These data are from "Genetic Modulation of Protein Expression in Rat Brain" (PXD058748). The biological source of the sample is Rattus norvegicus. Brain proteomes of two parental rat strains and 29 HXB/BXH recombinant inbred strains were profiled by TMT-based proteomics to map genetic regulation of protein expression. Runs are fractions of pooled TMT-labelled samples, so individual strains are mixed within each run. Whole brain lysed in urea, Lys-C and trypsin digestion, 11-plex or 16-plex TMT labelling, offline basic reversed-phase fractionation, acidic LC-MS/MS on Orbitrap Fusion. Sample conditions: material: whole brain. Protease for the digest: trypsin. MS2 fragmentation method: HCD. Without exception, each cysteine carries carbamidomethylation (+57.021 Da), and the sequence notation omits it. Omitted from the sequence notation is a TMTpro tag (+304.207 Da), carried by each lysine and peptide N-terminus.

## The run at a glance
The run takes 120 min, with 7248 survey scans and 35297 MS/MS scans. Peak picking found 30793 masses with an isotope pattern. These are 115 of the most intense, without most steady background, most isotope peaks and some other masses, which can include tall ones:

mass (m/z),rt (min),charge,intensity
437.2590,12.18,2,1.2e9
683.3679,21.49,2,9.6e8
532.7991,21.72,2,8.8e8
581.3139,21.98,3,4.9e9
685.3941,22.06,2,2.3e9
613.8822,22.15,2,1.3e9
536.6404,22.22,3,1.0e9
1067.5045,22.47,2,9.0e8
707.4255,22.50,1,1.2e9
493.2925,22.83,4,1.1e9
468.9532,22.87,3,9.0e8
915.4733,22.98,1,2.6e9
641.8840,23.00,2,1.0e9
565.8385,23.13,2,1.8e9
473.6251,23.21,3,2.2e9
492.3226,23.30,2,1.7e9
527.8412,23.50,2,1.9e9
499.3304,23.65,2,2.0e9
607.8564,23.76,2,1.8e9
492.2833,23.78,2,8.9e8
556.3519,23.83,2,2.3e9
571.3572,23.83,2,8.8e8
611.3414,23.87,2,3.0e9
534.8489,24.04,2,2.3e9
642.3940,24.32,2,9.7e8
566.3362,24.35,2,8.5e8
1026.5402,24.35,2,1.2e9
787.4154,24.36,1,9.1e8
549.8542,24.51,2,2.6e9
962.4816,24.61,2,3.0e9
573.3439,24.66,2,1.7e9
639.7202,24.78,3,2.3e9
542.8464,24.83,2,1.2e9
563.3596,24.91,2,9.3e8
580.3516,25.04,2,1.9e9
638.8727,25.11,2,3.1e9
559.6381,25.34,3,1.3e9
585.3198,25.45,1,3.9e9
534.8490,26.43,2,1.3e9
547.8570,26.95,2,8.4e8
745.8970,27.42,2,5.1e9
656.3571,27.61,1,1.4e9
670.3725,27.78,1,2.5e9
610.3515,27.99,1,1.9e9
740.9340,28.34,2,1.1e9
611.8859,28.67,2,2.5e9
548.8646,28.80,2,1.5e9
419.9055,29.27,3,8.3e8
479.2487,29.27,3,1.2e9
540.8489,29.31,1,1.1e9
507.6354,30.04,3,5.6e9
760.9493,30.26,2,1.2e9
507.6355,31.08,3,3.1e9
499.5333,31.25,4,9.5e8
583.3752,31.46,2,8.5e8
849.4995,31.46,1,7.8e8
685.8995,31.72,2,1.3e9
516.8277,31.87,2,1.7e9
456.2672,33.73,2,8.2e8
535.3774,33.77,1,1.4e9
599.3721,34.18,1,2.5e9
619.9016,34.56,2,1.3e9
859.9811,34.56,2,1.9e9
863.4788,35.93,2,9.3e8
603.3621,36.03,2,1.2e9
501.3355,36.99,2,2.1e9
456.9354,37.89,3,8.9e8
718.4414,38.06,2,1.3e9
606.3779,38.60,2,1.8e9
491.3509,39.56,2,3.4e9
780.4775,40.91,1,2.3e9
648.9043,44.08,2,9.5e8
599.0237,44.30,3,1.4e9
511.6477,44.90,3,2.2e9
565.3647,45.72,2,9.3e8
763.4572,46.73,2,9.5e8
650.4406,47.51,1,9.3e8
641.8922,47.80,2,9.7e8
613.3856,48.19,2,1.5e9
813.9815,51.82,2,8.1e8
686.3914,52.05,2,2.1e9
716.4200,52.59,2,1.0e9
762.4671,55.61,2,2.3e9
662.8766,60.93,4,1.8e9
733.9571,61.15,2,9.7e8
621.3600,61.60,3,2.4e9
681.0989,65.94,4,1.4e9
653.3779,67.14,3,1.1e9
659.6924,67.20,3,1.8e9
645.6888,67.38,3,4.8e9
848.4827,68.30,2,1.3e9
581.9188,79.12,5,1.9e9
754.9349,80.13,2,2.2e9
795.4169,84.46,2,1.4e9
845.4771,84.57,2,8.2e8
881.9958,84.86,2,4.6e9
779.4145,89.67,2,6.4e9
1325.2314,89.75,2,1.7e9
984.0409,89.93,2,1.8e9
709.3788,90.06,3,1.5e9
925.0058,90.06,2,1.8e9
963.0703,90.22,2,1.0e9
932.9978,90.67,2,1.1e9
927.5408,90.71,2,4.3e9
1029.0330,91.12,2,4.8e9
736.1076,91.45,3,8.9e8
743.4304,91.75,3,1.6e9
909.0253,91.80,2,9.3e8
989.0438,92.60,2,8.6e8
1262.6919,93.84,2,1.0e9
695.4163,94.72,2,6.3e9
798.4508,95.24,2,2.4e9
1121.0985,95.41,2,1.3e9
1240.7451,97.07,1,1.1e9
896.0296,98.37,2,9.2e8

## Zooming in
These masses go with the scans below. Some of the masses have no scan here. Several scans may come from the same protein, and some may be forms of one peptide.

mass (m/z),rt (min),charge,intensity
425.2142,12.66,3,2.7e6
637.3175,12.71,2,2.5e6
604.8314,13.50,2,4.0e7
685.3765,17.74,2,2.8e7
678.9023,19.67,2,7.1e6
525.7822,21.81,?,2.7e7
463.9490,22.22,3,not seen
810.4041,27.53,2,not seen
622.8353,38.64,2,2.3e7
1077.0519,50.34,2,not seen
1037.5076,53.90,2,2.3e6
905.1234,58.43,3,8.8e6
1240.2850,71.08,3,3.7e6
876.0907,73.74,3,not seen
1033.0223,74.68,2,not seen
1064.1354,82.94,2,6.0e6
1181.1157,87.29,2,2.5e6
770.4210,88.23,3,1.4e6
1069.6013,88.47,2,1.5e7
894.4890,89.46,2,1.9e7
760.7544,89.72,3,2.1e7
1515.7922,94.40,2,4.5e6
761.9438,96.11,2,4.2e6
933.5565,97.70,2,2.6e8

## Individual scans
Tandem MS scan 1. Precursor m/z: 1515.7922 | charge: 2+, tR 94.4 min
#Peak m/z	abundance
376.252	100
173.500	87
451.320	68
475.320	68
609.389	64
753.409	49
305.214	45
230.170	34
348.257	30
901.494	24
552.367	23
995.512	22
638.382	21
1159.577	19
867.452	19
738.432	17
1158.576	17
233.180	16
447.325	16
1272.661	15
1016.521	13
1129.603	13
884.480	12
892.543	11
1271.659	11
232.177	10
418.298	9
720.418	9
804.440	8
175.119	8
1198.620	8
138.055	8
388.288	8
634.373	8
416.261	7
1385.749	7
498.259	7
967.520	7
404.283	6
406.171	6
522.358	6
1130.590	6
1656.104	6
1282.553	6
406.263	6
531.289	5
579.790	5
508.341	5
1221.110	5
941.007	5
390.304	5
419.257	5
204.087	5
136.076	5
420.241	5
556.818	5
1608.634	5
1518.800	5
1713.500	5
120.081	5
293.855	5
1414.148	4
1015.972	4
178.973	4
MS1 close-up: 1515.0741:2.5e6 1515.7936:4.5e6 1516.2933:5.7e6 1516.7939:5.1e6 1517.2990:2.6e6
Proposed sequence: AVYDNQYLLETSSLLDYEGTK
P(correct): 0.99
Lower-ranked matches: nothing close
From: Protocadherin 9 (Pcdh9, A0A8I5ZK96)
Fragment annotation: Y immonium (136.076); whole tag (305.214); a1+ (348.257); b1+ (376.252); internal NQY (406.171); a2+ (447.325); y1+ (451.320); b2+ (475.320); y2+ (552.367); y3+ (609.389); b3+ (638.382); y4-H2O+ (720.418); y4+ (738.432); b4+ (753.409); b5+ (867.452); y5+ (901.494); a6+ (967.520); b6+ (995.512); y6+ (1016.521); y7+ (1129.603); y17-H2O++ (1130.590); b7+ (1158.576); b7+ M+1 (1159.577); b8+ (1271.659); b8+ M+1 (1272.661)

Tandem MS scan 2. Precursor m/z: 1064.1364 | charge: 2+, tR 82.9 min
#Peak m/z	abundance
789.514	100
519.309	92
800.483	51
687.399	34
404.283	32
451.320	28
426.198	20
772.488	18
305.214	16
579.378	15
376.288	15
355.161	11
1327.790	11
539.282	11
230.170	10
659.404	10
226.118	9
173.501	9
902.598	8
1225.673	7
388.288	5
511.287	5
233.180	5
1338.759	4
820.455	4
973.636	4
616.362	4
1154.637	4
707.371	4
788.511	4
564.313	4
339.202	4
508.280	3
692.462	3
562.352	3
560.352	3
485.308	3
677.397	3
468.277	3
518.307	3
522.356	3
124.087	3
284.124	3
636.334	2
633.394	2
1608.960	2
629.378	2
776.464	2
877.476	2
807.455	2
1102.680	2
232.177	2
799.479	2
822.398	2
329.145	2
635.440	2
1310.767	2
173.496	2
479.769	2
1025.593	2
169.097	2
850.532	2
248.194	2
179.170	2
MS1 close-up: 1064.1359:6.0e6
Proposed sequence: VDPALPQEAIPLQK
P(correct): 0.99
Lower-ranked matches: nothing close
From: Extracellular matrix protein 1 (Ecm1, Q62894)
Fragment annotation: internal PA (169.097); internal PQ (226.118); internal DPA (284.124); whole tag (305.214); internal QEA (329.145); internal LPQ (339.202); internal PQE (355.161); a1+ (376.288); b1+ (404.283); internal PQEA (426.198); y1+ (451.320); b2+ (519.309); internal PQEAI (539.282); y2-NH3+ (562.352); y2+ (579.378); b3+ (616.362); internal PALPQE (636.334); a4+ (659.404); b4+ (687.399); y3+ (692.462); y4-NH3+ (772.488); y4+ (789.514); b5+ (800.483); y5+ (902.598); y6+ (973.636); b7+ (1025.593); y7+ (1102.680); b8+ (1154.637); b9+ (1225.673); y9-NH3+ (1310.767); y9+ (1327.790); b10+ (1338.759); y12+ (1608.960)

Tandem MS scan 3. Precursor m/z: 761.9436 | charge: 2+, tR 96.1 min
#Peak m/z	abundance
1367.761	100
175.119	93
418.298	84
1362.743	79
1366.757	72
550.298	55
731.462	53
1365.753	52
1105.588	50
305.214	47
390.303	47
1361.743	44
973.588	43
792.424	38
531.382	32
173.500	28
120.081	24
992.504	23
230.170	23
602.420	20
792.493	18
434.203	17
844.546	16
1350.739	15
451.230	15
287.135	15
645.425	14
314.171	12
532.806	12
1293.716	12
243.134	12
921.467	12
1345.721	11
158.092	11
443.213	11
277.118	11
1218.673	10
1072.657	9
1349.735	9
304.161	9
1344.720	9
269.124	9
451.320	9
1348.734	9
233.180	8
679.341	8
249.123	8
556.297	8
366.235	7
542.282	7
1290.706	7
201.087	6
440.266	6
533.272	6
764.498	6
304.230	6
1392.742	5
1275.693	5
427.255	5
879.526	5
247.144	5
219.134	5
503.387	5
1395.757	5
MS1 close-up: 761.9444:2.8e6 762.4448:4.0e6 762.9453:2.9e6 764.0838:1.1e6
Proposed sequence: IIAELEVFER
P(correct): 0.99
Lower-ranked matches: nothing close
From: a variant or close relative of SRC kinase signaling inhibitor 1 (Srcin1, Q9QXY2)
Fragment annotation: F immonium (120.081); y1-NH3+ (158.092); y1+ (175.119); internal AE (201.087); internal EL (243.134); internal VF (247.144); internal FE-CO (249.123); internal FE (277.118); y2-NH3+ (287.135); y2+ (304.161); whole tag (305.214); internal IAE (314.171); a1+ (390.303); b1+ (418.298); internal IAEL (427.255); y3-NH3+ (434.203); internal AELE (443.213); y3+ (451.230); a2+ (503.387); b2+ (531.382); y4-NH3+ (533.272); y4+ (550.298); b3+ (602.420); y5+ (679.341); b4+ (731.462); y6+ (792.424); b5+ (844.546); y7+ (921.467); b6+ (973.588); y8+ (992.504); b7+ (1072.657); y9+ (1105.588)

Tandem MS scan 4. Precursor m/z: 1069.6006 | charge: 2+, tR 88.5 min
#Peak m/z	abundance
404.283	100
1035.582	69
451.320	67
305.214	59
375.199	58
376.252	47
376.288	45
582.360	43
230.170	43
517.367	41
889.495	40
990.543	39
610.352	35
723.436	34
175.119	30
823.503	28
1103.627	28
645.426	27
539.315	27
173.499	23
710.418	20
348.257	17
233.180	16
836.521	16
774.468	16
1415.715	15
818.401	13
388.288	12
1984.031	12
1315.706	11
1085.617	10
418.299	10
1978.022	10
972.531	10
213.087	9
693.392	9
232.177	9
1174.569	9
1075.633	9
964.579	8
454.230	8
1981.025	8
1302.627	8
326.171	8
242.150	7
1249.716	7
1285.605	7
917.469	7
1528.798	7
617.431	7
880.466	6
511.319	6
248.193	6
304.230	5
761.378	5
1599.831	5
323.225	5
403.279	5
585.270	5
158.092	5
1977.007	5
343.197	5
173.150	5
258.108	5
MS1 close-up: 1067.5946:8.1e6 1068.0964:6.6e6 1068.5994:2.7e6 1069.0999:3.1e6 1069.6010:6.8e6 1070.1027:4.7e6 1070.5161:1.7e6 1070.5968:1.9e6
Proposed sequence: VLQEDTLPDLQMK
P(correct): 0.99
Lower-ranked matches: nothing close
From: Basigin (Bsg, P26453)
Fragment annotation: internal PD (213.087); internal LQ (242.150); internal QE (258.108); whole tag (305.214); internal LPD (326.171); a1+ (376.288); b1+ (404.283); y1+ (451.320); internal PDLQ (454.230); b2+ (517.367); y2+ (582.360); internal PDLQM (585.270); a3+ (617.431); b3+ (645.426); y3-NH3+ (693.392); y3+ (710.418); b4+ (774.468); y4+ (823.503); b5+ (889.495); b6-H2O+ (972.531); b6+ (990.543); y6+ (1035.582); a7+ (1075.633); b7-H2O+ (1085.617); b7+ (1103.627); y8+ (1249.716); b9+ (1315.706)

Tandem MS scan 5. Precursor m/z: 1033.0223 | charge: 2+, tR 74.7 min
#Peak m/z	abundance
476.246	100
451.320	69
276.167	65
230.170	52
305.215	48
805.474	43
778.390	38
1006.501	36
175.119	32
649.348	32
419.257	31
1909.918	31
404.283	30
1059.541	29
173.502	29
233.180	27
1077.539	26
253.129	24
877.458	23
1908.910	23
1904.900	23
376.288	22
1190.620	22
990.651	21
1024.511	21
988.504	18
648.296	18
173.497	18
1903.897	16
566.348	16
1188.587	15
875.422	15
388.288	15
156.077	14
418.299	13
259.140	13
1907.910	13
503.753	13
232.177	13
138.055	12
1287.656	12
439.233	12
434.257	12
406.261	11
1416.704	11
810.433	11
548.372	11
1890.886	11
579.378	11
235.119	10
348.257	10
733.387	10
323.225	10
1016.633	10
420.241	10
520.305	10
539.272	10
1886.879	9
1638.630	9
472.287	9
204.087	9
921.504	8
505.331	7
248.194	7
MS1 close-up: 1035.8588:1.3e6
Proposed sequence: NTEEVEAILNGDAETR
P(correct): 0.99
Lower-ranked matches: nothing close
From: Transient receptor potential Ca2+ channel 6A (Trpc6, Q99N78)
Fragment annotation: y1+ (175.119); y2-NH3+ (259.140); y2+ (276.167); whole tag (305.215); b1+ (419.257); y4+ (476.246); b2+ (520.305); y6+ (648.296); b3+ (649.348); b4+ (778.390); y8+ (875.422); b5+ (877.458); y9+ (988.504); b6+ (1006.501); parent-NH3++ (1024.511); y10+ (1059.541); b7+ (1077.539); y11+ (1188.587); b8+ (1190.620); y12+ (1287.656); y13+ (1416.704)

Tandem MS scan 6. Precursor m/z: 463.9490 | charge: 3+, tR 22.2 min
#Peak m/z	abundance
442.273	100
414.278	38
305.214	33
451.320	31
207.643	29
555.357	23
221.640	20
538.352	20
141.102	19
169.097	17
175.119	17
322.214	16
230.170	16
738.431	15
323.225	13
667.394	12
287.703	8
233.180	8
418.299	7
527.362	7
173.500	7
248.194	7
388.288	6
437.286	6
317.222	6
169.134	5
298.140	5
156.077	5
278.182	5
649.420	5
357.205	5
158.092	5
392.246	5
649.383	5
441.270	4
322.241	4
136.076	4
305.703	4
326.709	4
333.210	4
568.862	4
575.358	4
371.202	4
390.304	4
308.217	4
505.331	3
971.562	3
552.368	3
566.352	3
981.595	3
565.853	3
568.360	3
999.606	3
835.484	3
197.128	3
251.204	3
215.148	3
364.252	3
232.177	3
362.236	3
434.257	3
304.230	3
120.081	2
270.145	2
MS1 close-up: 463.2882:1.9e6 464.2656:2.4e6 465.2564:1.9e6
Proposed sequence: HLPAESK
P(correct): 0.90
Lower-ranked matches: nothing close
From: Retinoblastoma-associated protein (Rb1, P33568)
Fragment annotation: internal PA-CO (141.102); internal PA (169.097); b1++ (221.640); b2++ (278.182); internal PAE (298.140); whole tag (305.214); b3++ (326.709); a1+ (414.278); b1+ (442.273); y1+ (451.320); a2+ (527.362); y2+ (538.352); b2+ (555.357); y3-H2O+ (649.383); y3+ (667.394); y4+ (738.431); y5+ (835.484)

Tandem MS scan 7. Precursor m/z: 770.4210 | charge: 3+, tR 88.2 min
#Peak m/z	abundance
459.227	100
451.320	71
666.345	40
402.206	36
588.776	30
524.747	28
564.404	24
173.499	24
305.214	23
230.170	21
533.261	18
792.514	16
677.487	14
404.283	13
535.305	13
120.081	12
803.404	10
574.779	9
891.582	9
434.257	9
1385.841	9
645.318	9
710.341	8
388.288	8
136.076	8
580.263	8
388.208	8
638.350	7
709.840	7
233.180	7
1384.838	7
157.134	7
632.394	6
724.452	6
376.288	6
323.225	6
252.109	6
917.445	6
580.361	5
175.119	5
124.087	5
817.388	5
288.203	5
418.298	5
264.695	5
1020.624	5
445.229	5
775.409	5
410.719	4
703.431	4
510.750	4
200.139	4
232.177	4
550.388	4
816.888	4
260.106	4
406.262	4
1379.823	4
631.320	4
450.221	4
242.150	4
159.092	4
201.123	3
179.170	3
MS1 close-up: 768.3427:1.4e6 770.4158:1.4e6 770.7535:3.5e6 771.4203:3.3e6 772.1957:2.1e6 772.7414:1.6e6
Proposed sequence: ETMHNMQLEVDLLK
P(correct): 0.99
Lower-ranked matches: nothing close
From: Neuron navigator 1 (Nav1, D4A5I4)
Fragment annotation: internal QL (242.150); internal HN (252.109); internal MQ (260.106); whole tag (305.214); b4++ (402.206); a1+ (406.262); b1+ (434.257); b5-H2O++ (450.221); y1+ (451.320); b5++ (459.227); b6++ (524.747); b2+ (535.305); y2+ (564.404); b7-NH3++ (580.263); b7++ (588.776); a3+ (638.350); b8++ (645.318); b3+ (666.345); y3+ (677.487); b9++ (709.840); b9++ M+1 (710.341); a4+ (775.409); y4+ (792.514); b4+ (803.404); b11++ (816.888); b11++ M+1 (817.388); y5+ (891.582); b5+ (917.445); y6+ (1020.624)

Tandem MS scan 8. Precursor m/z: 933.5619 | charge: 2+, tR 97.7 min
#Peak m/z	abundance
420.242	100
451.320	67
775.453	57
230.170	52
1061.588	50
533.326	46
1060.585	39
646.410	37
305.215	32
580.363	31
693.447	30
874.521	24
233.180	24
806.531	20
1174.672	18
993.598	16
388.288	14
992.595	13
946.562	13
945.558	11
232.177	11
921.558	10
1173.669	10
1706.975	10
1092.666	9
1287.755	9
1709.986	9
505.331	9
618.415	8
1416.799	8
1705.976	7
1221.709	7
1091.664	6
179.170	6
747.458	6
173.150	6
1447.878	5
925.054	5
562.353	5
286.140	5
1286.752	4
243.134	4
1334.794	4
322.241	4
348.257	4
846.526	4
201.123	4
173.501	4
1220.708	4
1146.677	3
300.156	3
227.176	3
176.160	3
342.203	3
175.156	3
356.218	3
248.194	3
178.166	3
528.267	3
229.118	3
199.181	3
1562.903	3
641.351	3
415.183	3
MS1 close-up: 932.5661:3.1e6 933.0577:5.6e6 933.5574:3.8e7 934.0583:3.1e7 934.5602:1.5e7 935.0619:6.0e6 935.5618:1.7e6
Proposed sequence: DLLEVADILEK
P(correct): 0.90
Lower-ranked matches: nothing close
From: GrpE protein homolog 1, mitochondrial (Grpel1, P97576)
Fragment annotation: internal LL-CO (199.181); internal EV-CO (201.123); internal LL (227.176); internal EV (229.118); internal LE (243.134); internal VAD (286.140); internal EVA (300.156); whole tag (305.215); internal LEV (342.203); internal LLE (356.218); internal EVAD (415.183); b1+ (420.242); y1+ (451.320); a2+ (505.331); b2+ (533.326); y2-H2O+ (562.353); y2+ (580.363); a3+ (618.415); b3+ (646.410); y3+ (693.447); a4+ (747.458); b4+ (775.453); y4+ (806.531); a5+ (846.526); b5+ (874.521); y5+ (921.558); b6+ (945.558); b6+ M+1 (946.562); y6+ (992.595); y6+ M+1 (993.598); b7+ (1060.585); b7+ M+1 (1061.588); y7+ (1091.664); b8+ (1173.669); y8+ (1220.708); b9+ (1286.752)

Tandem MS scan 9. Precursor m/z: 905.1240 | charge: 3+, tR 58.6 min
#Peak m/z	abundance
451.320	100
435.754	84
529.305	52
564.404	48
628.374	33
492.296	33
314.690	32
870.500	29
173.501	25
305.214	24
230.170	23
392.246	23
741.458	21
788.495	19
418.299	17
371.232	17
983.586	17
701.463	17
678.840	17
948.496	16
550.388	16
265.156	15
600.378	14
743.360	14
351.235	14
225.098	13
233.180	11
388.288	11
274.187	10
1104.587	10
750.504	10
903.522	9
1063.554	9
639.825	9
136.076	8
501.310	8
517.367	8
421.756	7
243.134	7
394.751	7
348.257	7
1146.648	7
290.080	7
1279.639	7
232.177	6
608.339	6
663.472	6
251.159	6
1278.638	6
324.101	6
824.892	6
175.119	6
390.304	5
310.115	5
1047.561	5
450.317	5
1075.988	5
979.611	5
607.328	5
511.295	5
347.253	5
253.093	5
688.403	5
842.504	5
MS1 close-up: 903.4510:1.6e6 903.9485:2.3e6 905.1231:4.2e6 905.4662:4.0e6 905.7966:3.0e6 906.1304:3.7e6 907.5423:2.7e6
Proposed sequence: SHVLELYCESQCDSHLK
P(correct): 0.99
Lower-ranked matches: nothing close
From: Neural cell adhesion molecule L1-like protein (Chl1, M0RC17)
Fragment annotation: Y immonium (136.076); internal SH (225.098); internal LE (243.134); b2++ (265.156); internal CE (290.080); whole tag (305.214); b3++ (314.690); internal YC (324.101); y3++ (351.235); b4++ (371.232); b1+ (392.246); y4++ (394.751); b5++ (435.754); y1+ (451.320); b6++ (492.296); a2+ (501.310); b2-H2O+ (511.295); b2+ (529.305); y2+ (564.404); a3+ (600.378); b3+ (628.374); y8++ (639.825); y3+ (701.463); b4+ (741.458); y4+ (788.495); a5+ (842.504); b5+ (870.500); y5+ (903.522); b6+ (983.586); y6+ (1063.554); b7+ (1146.648); y8+ (1278.638); y8+ M+1 (1279.639)

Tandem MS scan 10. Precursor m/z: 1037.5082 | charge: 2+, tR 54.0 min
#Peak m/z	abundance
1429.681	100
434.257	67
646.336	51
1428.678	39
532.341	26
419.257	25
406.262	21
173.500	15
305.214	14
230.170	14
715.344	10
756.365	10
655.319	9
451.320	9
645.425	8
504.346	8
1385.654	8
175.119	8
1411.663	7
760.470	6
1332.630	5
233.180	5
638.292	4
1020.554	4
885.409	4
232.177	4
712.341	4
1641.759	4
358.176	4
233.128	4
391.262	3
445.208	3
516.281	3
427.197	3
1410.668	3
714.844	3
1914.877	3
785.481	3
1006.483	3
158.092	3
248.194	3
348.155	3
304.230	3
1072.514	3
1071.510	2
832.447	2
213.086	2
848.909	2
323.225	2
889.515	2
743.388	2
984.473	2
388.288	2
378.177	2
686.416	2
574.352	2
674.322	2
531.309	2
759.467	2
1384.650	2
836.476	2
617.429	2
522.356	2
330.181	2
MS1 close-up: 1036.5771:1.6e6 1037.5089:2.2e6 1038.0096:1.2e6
Proposed sequence: EPDPPYSVETPYGYR
P(correct): 0.99
Lower-ranked matches: nothing close
From: KN motif and ankyrin repeat domain-containing protein 2 (Kank2, D3ZD05)
Fragment annotation: y1-NH3+ (158.092); y1+ (175.119); internal PD (213.086); whole tag (305.214); internal PYS (348.155); internal PPY (358.176); y3-NH3+ (378.177); a1+ (406.262); b1+ (434.257); internal PPYS (445.208); b2+ (531.309); y5-NH3+ (638.292); b3+ (646.336); y5+ (655.319); y12++ (714.844); b4+ (743.388); y6+ (756.365); y7+ (885.409); y8+ (984.473); y9+ (1071.510); y9+ M+1 (1072.514); y12-H2O+ (1410.668); y12-NH3+ (1411.663); y12+ (1428.678)

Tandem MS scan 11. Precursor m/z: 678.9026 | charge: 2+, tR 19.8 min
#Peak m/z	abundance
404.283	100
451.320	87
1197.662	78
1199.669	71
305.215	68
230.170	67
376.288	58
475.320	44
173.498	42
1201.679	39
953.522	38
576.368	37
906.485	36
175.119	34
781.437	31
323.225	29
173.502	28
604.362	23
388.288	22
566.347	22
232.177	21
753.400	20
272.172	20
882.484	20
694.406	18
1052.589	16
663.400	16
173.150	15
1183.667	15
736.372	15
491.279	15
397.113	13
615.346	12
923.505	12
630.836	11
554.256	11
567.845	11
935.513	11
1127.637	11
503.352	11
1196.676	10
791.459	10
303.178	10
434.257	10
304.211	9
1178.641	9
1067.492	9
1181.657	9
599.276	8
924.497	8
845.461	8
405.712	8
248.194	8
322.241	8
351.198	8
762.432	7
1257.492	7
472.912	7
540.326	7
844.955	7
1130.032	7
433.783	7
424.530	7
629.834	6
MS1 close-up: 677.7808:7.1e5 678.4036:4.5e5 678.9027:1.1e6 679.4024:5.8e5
Proposed sequence: VATSQDK
P(correct): 0.99
Lower-ranked matches: nothing close
From: Sodium/potassium-transporting ATPase subunit alpha (Atp1a3, A0A8L2QEN5)
Fragment annotation: whole tag (305.215); a1+ (376.288); b1+ (404.283); y1+ (451.320); b2+ (475.320); y2+ (566.347); b3+ (576.368); b4+ (663.400); y3+ (694.406); y4+ (781.437); b5+ (791.459); y5+ (882.484); b6+ (906.485); y6-H2O+ (935.513); y6+ (953.522)

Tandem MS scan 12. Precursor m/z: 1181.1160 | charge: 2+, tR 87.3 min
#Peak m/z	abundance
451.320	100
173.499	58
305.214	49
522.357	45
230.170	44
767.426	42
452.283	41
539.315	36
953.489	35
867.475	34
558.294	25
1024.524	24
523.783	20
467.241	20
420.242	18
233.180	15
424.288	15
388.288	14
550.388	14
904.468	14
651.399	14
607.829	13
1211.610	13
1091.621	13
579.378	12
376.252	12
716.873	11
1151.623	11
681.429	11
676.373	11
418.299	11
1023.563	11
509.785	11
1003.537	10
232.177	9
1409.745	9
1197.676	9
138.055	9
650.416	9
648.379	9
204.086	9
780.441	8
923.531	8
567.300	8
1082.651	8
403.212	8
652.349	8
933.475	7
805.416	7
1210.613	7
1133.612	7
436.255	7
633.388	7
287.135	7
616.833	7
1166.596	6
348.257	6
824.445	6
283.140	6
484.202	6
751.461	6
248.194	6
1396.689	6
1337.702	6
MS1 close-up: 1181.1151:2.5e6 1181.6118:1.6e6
Proposed sequence: FSLDGEAWQGVSEEAK
P(correct): 0.99
Lower-ranked matches: nothing close
From: Ribosomal protein S6 kinase (Rps6ka4, D3ZSB7)
Fragment annotation: whole tag (305.214); a1+ (424.288); y1+ (451.320); b1+ (452.283); y2+ (522.357); b2+ (539.315); y3-H2O+ (633.388); y3+ (651.399); b4+ (767.426); y4+ (780.441); b5+ (824.445); y5+ (867.475); b6+ (953.489); y7+ (1023.563); b7+ (1024.524); y8-H2O+ (1133.612); y8+ (1151.623); b8+ (1210.613); y9+ (1337.702)

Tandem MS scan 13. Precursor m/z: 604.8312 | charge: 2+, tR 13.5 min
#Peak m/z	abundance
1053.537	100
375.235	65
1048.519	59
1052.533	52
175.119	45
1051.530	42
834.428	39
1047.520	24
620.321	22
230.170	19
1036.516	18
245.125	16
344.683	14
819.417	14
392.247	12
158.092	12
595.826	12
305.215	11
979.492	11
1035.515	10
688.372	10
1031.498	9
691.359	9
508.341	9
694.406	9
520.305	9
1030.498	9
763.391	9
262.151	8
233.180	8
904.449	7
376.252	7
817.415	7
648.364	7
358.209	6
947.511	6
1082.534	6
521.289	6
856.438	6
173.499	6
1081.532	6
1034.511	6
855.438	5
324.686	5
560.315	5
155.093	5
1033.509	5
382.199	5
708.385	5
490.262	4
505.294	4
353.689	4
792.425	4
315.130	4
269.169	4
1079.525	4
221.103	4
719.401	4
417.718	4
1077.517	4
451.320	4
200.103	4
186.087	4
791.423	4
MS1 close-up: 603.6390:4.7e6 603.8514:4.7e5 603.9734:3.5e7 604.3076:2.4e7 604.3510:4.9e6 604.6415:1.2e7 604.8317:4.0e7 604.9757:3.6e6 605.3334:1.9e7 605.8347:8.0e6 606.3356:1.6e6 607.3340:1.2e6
Proposed sequence: NTQAEVSR
P(correct): 0.90
Lower-ranked matches: nothing close
From: Ribosomal protein S6 kinase (Rps6ka4, D3ZSB7)
Fragment annotation: y1-NH3+ (158.092); y1+ (175.119); y2-NH3+ (245.125); y2+ (262.151); whole tag (305.215); y4+ (490.262); b2+ (520.305); parent-H2O++ (595.826); b3+ (648.364); b4+ (719.401); b6+ (947.511)

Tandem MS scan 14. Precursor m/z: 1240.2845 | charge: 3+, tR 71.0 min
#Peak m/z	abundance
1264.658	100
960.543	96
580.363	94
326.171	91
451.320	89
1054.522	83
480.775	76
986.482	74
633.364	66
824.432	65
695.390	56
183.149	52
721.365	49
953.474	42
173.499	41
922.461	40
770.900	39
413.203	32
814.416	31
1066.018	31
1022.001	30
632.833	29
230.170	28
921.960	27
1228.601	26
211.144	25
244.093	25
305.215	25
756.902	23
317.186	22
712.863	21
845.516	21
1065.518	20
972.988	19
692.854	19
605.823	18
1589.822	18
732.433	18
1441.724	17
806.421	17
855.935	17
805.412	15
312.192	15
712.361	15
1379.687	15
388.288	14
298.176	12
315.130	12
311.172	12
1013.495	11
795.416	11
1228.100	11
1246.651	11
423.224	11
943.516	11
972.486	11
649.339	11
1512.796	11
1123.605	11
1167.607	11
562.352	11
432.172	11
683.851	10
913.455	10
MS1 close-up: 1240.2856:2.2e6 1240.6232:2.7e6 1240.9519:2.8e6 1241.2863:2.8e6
Proposed sequence: RGDVIDYSSSGVSTNEASPLDPITEEDEK
P(correct): 0.99
Lower-ranked matches: nothing close
From: Kinase D-interacting substrate of 220 kDa (Kidins220, Q9EQG6)
Fragment annotation: internal PL-CO (183.149); internal PL (211.144); internal NE (244.093); internal SPL (298.176); whole tag (305.215); internal PIT (312.192); internal NEA (315.130); b3++ (317.186); internal PLD (326.171); internal SPLD (413.203); internal PLDP (423.224); internal STNE (432.172); y1+ (451.320); b6++ (480.775); y2-H2O+ (562.352); y2+ (580.363); b8++ (605.823); y8++ (632.833); b3+ (633.364); b9++ (649.339); b10-H2O++ (683.851); b10++ (692.854); y3+ (695.390); b11-H2O++ (712.361); b11-H2O++ M+1 (712.863); b11++ (721.365); b4+ (732.433); b12++ (770.900); y11++ (795.416); b13-H2O++ (805.412); y4-H2O+ (806.421); b13++ (814.416); y4+ (824.432); b5+ (845.516); b14-H2O++ (855.935); b15-NH3++ (913.455); b15++ (921.960); b15++ M+1 (922.461); b6-NH3+ (943.516); y5+ (953.474); b6+ (960.543); b16++ (986.482); b17-NH3++ (1013.495); b17++ (1022.001); y6+ (1054.522); b18++ (1065.518); b18++ M+1 (1066.018); b7+ (1123.605); y7+ (1167.607); b21++ (1228.100); b21++ M+1 (1228.601); y8-H2O+ (1246.651); y8+ (1264.658); y9+ (1379.687); b11+ (1441.724); y11+ (1589.822)

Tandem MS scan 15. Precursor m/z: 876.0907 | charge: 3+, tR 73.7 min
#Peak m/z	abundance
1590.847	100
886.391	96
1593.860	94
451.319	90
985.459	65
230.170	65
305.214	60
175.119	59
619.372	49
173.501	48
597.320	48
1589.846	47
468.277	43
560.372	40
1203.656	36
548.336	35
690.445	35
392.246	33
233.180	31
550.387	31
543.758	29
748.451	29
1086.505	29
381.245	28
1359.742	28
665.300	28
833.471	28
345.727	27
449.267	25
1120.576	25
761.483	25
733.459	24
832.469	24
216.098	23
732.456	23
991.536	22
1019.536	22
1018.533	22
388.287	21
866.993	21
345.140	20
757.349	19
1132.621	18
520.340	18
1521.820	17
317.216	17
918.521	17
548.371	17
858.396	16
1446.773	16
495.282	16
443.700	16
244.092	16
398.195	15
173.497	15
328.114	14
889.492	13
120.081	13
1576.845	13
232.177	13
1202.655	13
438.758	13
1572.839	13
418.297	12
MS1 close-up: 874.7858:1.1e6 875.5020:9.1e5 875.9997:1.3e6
Proposed sequence: YECEVTNELEDDAGM[Oxidation]VK
P(correct): 0.99
Lower-ranked matches: nothing close
From: Hyaluronan and proteoglycan link protein 4 (Hapln4, A0ABK0LGA2)
Fragment annotation: internal DAG (244.092); whole tag (305.214); internal TNE (345.140); y1+ (451.319); b1+ (468.277); y2+ (550.387); b2+ (597.320); y4-CH4SO+ (690.445); b3+ (757.349); y5-CH4SO+ (761.483); a4+ (858.396); b4+ (886.391); b5+ (985.459); y7-CH4SO+ (991.536); b6+ (1086.505); y8-CH4SO+ (1120.576)

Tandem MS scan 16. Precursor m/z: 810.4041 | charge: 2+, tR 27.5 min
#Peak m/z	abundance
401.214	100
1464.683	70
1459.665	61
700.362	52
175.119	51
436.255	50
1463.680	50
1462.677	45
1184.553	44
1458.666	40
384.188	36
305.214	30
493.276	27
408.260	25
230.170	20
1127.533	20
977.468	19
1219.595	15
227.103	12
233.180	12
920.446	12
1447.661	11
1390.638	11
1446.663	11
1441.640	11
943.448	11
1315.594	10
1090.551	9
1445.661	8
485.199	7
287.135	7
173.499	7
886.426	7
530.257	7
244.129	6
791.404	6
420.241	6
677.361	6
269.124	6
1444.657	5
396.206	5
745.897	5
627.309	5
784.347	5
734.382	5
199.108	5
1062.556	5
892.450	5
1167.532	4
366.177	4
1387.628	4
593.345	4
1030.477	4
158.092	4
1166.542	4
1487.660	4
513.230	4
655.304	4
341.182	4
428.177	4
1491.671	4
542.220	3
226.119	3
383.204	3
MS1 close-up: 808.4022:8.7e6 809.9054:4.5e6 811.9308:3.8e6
Proposed sequence: MGPSGGEGIEPER
P(correct): 0.99
Lower-ranked matches: nothing close
From: LIM and SH3 domain protein 1 (Lasp1, Q99MZ8)
Fragment annotation: y1-NH3+ (158.092); y1+ (175.119); internal EP-CO (199.108); internal EP (227.103); y2-NH3+ (287.135); whole tag (305.214); y3-H2O+ (383.204); y3-NH3+ (384.188); y3+ (401.214); a1+ (408.260); internal PSGGE (428.177); b1+ (436.255); internal PSGGEG (485.199); b2+ (493.276); y4-NH3+ (513.230); y4+ (530.257); b4+ (677.361); y6+ (700.362); b5+ (734.382); b6+ (791.404); y8+ (886.426); a7+ (892.450); b7+ (920.446); y9+ (943.448); b8+ (977.468); y10+ (1030.477); a9+ (1062.556); b9+ (1090.551); y11+ (1127.533); y12-H2O+ (1166.542); y12-NH3+ (1167.532); y12+ (1184.553); b10+ (1219.595)

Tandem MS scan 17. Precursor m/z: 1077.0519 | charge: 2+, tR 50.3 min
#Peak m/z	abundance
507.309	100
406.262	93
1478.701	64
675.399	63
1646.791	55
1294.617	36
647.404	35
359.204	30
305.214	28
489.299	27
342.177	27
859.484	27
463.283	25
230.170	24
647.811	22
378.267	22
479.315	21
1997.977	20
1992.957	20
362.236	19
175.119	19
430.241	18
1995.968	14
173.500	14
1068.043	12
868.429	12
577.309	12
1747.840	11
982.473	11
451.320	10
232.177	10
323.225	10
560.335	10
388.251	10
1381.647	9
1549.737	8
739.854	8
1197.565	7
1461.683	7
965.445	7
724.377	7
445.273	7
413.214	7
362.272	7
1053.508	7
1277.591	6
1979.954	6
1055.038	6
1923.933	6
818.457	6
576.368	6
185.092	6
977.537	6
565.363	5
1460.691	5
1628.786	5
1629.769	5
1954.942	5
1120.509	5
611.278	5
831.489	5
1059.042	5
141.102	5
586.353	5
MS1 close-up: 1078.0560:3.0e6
Proposed sequence: TTPAPSPGSANGSFFAPSR
P(correct): 0.99
Lower-ranked matches: nothing close
From: Mid1-interacting protein 1 (Mid1ip1, Q6P7D5)
Fragment annotation: y1+ (175.119); internal PS (185.092); whole tag (305.214); y3-NH3+ (342.177); y3+ (359.204); a1+ (378.267); b1+ (406.262); y4-NH3+ (413.214); y4+ (430.241); a2+ (479.315); b2-H2O+ (489.299); b2+ (507.309); a3+ (576.368); y5+ (577.309); b3-H2O+ (586.353); a4+ (647.404); y13++ (647.811); b4+ (675.399); y6+ (724.377); y15++ (739.854); a6+ (831.489); b6+ (859.484); y8+ (868.429); y9-NH3+ (965.445); y9+ (982.473); y10+ (1053.508); parent-H2O++ (1068.043); y12+ (1197.565); y13-NH3+ (1277.591); y13+ (1294.617); y14+ (1381.647); y15-H2O+ (1460.691); y15-NH3+ (1461.683); y15+ (1478.701); y16+ (1549.737); y17-H2O+ (1628.786); y17-NH3+ (1629.769); y17+ (1646.791); y18+ (1747.840)

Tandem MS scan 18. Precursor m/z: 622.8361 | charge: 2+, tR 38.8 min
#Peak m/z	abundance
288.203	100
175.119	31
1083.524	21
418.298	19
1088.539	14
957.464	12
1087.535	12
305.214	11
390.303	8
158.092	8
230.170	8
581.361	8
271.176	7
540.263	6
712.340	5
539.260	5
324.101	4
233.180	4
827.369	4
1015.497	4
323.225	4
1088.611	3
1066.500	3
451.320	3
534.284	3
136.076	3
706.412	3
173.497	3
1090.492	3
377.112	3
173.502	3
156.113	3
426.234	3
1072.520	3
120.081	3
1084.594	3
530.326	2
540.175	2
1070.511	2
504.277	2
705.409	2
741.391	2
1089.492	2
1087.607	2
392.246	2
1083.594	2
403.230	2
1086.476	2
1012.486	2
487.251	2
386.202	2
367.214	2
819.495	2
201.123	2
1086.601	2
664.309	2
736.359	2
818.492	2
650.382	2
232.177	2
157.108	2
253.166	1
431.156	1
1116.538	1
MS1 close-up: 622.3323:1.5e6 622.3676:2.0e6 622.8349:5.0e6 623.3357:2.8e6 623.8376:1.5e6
Proposed sequence: IYCTDLR
P(correct): 0.99
Lower-ranked matches: nothing close
From: WD repeat-containing protein 48 (Wdr48, A6I3Y0)
Fragment annotation: Y immonium (136.076); y1-H2O+ (157.108); y1-NH3+ (158.092); y1+ (175.119); y2-NH3+ (271.176); y2+ (288.203); whole tag (305.214); internal YC (324.101); internal CTD (377.112); y3-NH3+ (386.202); a1+ (390.303); y3+ (403.230); b1+ (418.298); y4-NH3+ (487.251); y4+ (504.277); internal YCTD (540.175); b2+ (581.361); y5+ (664.309); b3+ (741.391); y6+ (827.369); b5+ (957.464)

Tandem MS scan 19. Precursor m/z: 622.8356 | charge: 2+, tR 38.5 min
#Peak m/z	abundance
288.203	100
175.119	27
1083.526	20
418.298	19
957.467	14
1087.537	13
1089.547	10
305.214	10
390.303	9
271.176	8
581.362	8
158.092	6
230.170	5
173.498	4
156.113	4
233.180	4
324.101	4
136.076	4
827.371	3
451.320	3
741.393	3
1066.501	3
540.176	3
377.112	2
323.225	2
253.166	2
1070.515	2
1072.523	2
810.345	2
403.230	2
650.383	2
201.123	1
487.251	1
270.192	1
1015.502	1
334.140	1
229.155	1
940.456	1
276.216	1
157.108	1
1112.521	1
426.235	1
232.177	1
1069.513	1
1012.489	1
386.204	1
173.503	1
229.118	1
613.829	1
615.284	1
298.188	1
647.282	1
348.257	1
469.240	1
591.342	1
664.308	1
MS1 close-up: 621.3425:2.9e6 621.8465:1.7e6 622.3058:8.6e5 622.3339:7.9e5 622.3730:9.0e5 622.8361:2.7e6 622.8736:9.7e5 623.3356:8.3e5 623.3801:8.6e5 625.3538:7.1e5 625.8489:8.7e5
Same precursor as scan 18 and at about the same time. The peaks in common include scan 18's b2+, b3+, b5+, y1+, y2+, y3+, y5+ and y6+.
Proposed sequence: IYCTDLR
P(correct): 0.99
Lower-ranked matches: nothing close
From: WD repeat-containing protein 48 (Wdr48, A6I3Y0)
Fragment annotation: Y immonium (136.076); y1-H2O+ (157.108); y1-NH3+ (158.092); y1+ (175.119); internal DL-CO (201.123); internal DL (229.118); y2-H2O+ (270.192); y2-NH3+ (271.176); y2+ (288.203); whole tag (305.214); internal YC (324.101); internal CTD (377.112); y3-NH3+ (386.204); a1+ (390.303); y3+ (403.230); b1+ (418.298); y4-NH3+ (487.251); internal YCTD (540.176); b2+ (581.362); parent-H2O++ (613.829); y5-NH3+ (647.282); y5+ (664.308); b3+ (741.393); y6-NH3+ (810.345); y6+ (827.371); b5+ (957.467)

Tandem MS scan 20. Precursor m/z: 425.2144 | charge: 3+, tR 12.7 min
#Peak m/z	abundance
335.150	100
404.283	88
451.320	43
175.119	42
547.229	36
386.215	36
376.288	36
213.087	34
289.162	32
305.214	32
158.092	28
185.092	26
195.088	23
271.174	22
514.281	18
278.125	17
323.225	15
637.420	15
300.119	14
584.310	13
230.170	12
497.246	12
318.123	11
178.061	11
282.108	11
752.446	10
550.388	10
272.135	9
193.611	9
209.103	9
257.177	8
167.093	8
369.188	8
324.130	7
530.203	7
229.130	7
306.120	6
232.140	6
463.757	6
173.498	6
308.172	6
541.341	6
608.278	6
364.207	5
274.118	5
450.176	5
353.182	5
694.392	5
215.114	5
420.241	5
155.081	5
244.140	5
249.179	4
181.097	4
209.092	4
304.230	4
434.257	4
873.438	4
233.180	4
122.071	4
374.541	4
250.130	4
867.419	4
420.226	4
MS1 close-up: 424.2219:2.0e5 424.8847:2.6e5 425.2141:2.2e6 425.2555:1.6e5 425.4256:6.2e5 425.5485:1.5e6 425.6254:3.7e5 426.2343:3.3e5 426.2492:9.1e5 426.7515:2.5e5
Proposed sequence: VHADPDCR
P(correct): 0.99
Lower-ranked matches: nothing close
From: PH and SEC7 domain-containing protein 1 (Psd, Q9ESQ7)
Fragment annotation: y1-NH3+ (158.092); y1+ (175.119); internal DP-CO (185.092); internal HA (209.103); internal DP (213.087); b2++ (271.174); y4++ (274.118); whole tag (305.214); y2-NH3+ (318.123); internal HAD (324.130); y2+ (335.150); b4++ (364.207); a1+ (376.288); b1+ (404.283); y3+ (450.176); y4-NH3+ (530.203); b2+ (541.341); y4+ (547.229)

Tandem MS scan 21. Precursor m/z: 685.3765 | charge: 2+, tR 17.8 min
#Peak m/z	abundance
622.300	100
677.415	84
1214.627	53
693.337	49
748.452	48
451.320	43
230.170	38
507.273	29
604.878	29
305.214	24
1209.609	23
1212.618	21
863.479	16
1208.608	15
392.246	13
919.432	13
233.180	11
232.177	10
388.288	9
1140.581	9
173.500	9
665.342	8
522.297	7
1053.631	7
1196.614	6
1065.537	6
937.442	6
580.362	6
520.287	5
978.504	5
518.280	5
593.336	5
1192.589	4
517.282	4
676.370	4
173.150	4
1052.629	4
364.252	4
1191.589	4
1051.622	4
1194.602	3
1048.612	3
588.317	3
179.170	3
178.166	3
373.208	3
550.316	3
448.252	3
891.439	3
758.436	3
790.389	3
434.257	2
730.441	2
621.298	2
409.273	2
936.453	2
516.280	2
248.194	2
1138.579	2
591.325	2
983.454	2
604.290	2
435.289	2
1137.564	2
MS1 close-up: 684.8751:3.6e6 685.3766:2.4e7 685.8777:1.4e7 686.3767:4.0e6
Proposed sequence: SDDAPEK
P(correct): 0.99
Lower-ranked matches: nothing close
From: Oxysterol-binding protein (Osbpl2, A6KMB6)
Fragment annotation: whole tag (305.214); a1+ (364.252); b1+ (392.246); y1+ (451.320); b2+ (507.273); y2+ (580.362); b3-H2O+ (604.290); b3+ (622.300); a4+ (665.342); parent-H2O++ (676.370); y3+ (677.415); b4+ (693.337); y4-H2O+ (730.441); y4+ (748.452); b5+ (790.389); y5+ (863.479); a6+ (891.439); b6+ (919.432); y6+ (978.504)

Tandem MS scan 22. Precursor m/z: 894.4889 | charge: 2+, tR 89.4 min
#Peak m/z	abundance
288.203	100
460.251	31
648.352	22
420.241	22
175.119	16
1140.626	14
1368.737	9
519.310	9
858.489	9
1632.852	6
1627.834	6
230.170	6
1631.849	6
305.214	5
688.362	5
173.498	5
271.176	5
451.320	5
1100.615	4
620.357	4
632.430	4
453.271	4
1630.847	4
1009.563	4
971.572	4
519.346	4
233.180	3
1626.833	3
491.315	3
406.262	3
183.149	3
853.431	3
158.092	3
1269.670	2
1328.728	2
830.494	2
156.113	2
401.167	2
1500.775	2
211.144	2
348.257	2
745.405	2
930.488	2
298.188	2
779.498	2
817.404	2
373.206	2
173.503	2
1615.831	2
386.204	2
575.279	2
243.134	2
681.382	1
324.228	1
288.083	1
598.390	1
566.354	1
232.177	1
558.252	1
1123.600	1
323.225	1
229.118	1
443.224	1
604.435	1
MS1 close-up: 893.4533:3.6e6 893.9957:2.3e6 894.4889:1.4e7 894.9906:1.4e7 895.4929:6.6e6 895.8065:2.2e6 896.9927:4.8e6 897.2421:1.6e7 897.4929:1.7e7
Proposed sequence: DVEPLLEIDGDIR
P(correct): 0.99
Lower-ranked matches: nothing close
From: Kinase D-interacting substrate of 220 kDa (Kidins220, Q9EQG6)
Fragment annotation: y1-NH3+ (158.092); y1+ (175.119); internal PL-CO (183.149); internal PL (211.144); internal VE (229.118); internal LE (243.134); y2-NH3+ (271.176); internal DGD (288.083); y2+ (288.203); whole tag (305.214); internal PLL (324.228); y3-NH3+ (386.204); internal IDGD (401.167); b1+ (420.241); y4-NH3+ (443.224); internal EPLL (453.271); y4+ (460.251); a2+ (491.315); b2+ (519.310); y5-NH3+ (558.252); internal PLLEI (566.354); y5+ (575.279); a3+ (620.357); b3+ (648.352); internal PLLEID (681.382); y6+ (688.362); b4+ (745.405); y7+ (817.404); a5+ (830.494); b5+ (858.489); y8+ (930.488); b6+ (971.572); b7+ (1100.615); y10-NH3+ (1123.600); y10+ (1140.626); y11+ (1269.670); b9+ (1328.728); y12+ (1368.737); b11+ (1500.775)

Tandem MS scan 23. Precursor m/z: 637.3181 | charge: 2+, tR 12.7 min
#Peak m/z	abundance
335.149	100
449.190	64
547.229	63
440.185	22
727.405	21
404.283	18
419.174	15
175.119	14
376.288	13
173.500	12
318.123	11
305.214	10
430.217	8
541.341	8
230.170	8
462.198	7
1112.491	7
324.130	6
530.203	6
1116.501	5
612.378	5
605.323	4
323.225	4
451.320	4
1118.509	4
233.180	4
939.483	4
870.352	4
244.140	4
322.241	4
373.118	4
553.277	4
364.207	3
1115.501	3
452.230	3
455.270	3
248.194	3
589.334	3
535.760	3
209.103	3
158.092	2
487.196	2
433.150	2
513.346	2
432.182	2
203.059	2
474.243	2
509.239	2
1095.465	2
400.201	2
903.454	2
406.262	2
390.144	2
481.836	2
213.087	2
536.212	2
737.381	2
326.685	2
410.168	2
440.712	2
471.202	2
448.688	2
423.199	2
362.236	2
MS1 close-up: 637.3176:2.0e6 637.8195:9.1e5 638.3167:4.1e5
Same neutral mass as scan 20, at another charge and at about the same time. The peaks in common include scan 20's b1+, b2+, b4++, y1+, y2+ and y4+.
Proposed sequence: VHADPDCR
P(correct): 0.98
Lower-ranked matches: nothing close
From: PH and SEC7 domain-containing protein 1 (Psd, Q9ESQ7)
Fragment annotation: y1-NH3+ (158.092); y1+ (175.119); internal HA (209.103); internal DP (213.087); whole tag (305.214); y2-NH3+ (318.123); internal HAD (324.130); y2+ (335.149); b4++ (364.207); internal PDC (373.118); a1+ (376.288); b1+ (404.283); y3-NH3+ (433.150); a2+ (513.346); y4-NH3+ (530.203); b2+ (541.341); y4+ (547.229); b3+ (612.378); b4+ (727.405); y7+ (870.352); b6+ (939.483)

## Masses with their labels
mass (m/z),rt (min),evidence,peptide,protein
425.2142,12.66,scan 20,VHADPDCR,Psd
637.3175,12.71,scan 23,VHADPDCR,Psd
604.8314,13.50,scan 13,NTQAEVSR,Rps6ka4
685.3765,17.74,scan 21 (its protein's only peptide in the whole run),SDDAPEK,Osbpl2 (rests on one peptide)
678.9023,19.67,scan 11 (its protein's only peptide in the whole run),VATSQDK,Atp1a3 (rests on one peptide)
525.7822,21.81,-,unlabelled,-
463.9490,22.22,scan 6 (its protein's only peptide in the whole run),HLPAESK,Rb1 (rests on one peptide)
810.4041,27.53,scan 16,MGPSGGEGIEPER,Lasp1
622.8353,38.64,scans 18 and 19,IYCTDLR,Wdr48
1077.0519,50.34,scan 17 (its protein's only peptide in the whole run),TTPAPSPGSANGSFFAPSR,Mid1ip1 (rests on one peptide)
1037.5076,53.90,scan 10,EPDPPYSVETPYGYR,Kank2
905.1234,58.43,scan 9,SHVLELYCESQCDSHLK,Chl1
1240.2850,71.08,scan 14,RGDVIDYSSSGVSTNEASPLDPITEEDEK,Kidins220
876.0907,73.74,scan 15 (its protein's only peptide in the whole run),YECEVTNELEDDAGM[Oxidation]VK,Hapln4 (rests on one peptide)
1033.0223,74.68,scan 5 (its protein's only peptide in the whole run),NTEEVEAILNGDAETR,Trpc6 (rests on one peptide)
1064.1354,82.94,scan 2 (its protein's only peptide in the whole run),VDPALPQEAIPLQK,Ecm1 (rests on one peptide)
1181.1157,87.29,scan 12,FSLDGEAWQGVSEEAK,Rps6ka4
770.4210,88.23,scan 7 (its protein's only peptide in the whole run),ETMHNMQLEVDLLK,Nav1 (rests on one peptide)
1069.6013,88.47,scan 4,VLQEDTLPDLQMK,Bsg
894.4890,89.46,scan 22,DVEPLLEIDGDIR,Kidins220
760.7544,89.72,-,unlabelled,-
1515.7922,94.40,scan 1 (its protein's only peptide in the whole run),AVYDNQYLLETSSLLDYEGTK,Pcdh9 (rests on one peptide)
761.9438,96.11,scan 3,IIAELEVFER,a variant or close relative of Srcin1
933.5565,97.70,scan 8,DLLEVADILEK,Grpel1

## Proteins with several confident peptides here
- Scans 12 and 13: 2 peptides of Ribosomal protein S6 kinase (Rps6ka4, D3ZSB7). These scans cover residues 245-252 and 633-648 of its 773 residues.
- Scans 14 and 22: 2 peptides of Kinase D-interacting substrate of 220 kDa (Kidins220, Q9EQG6). These scans cover residues 1014-1026 and 1446-1474 of its 1762 residues.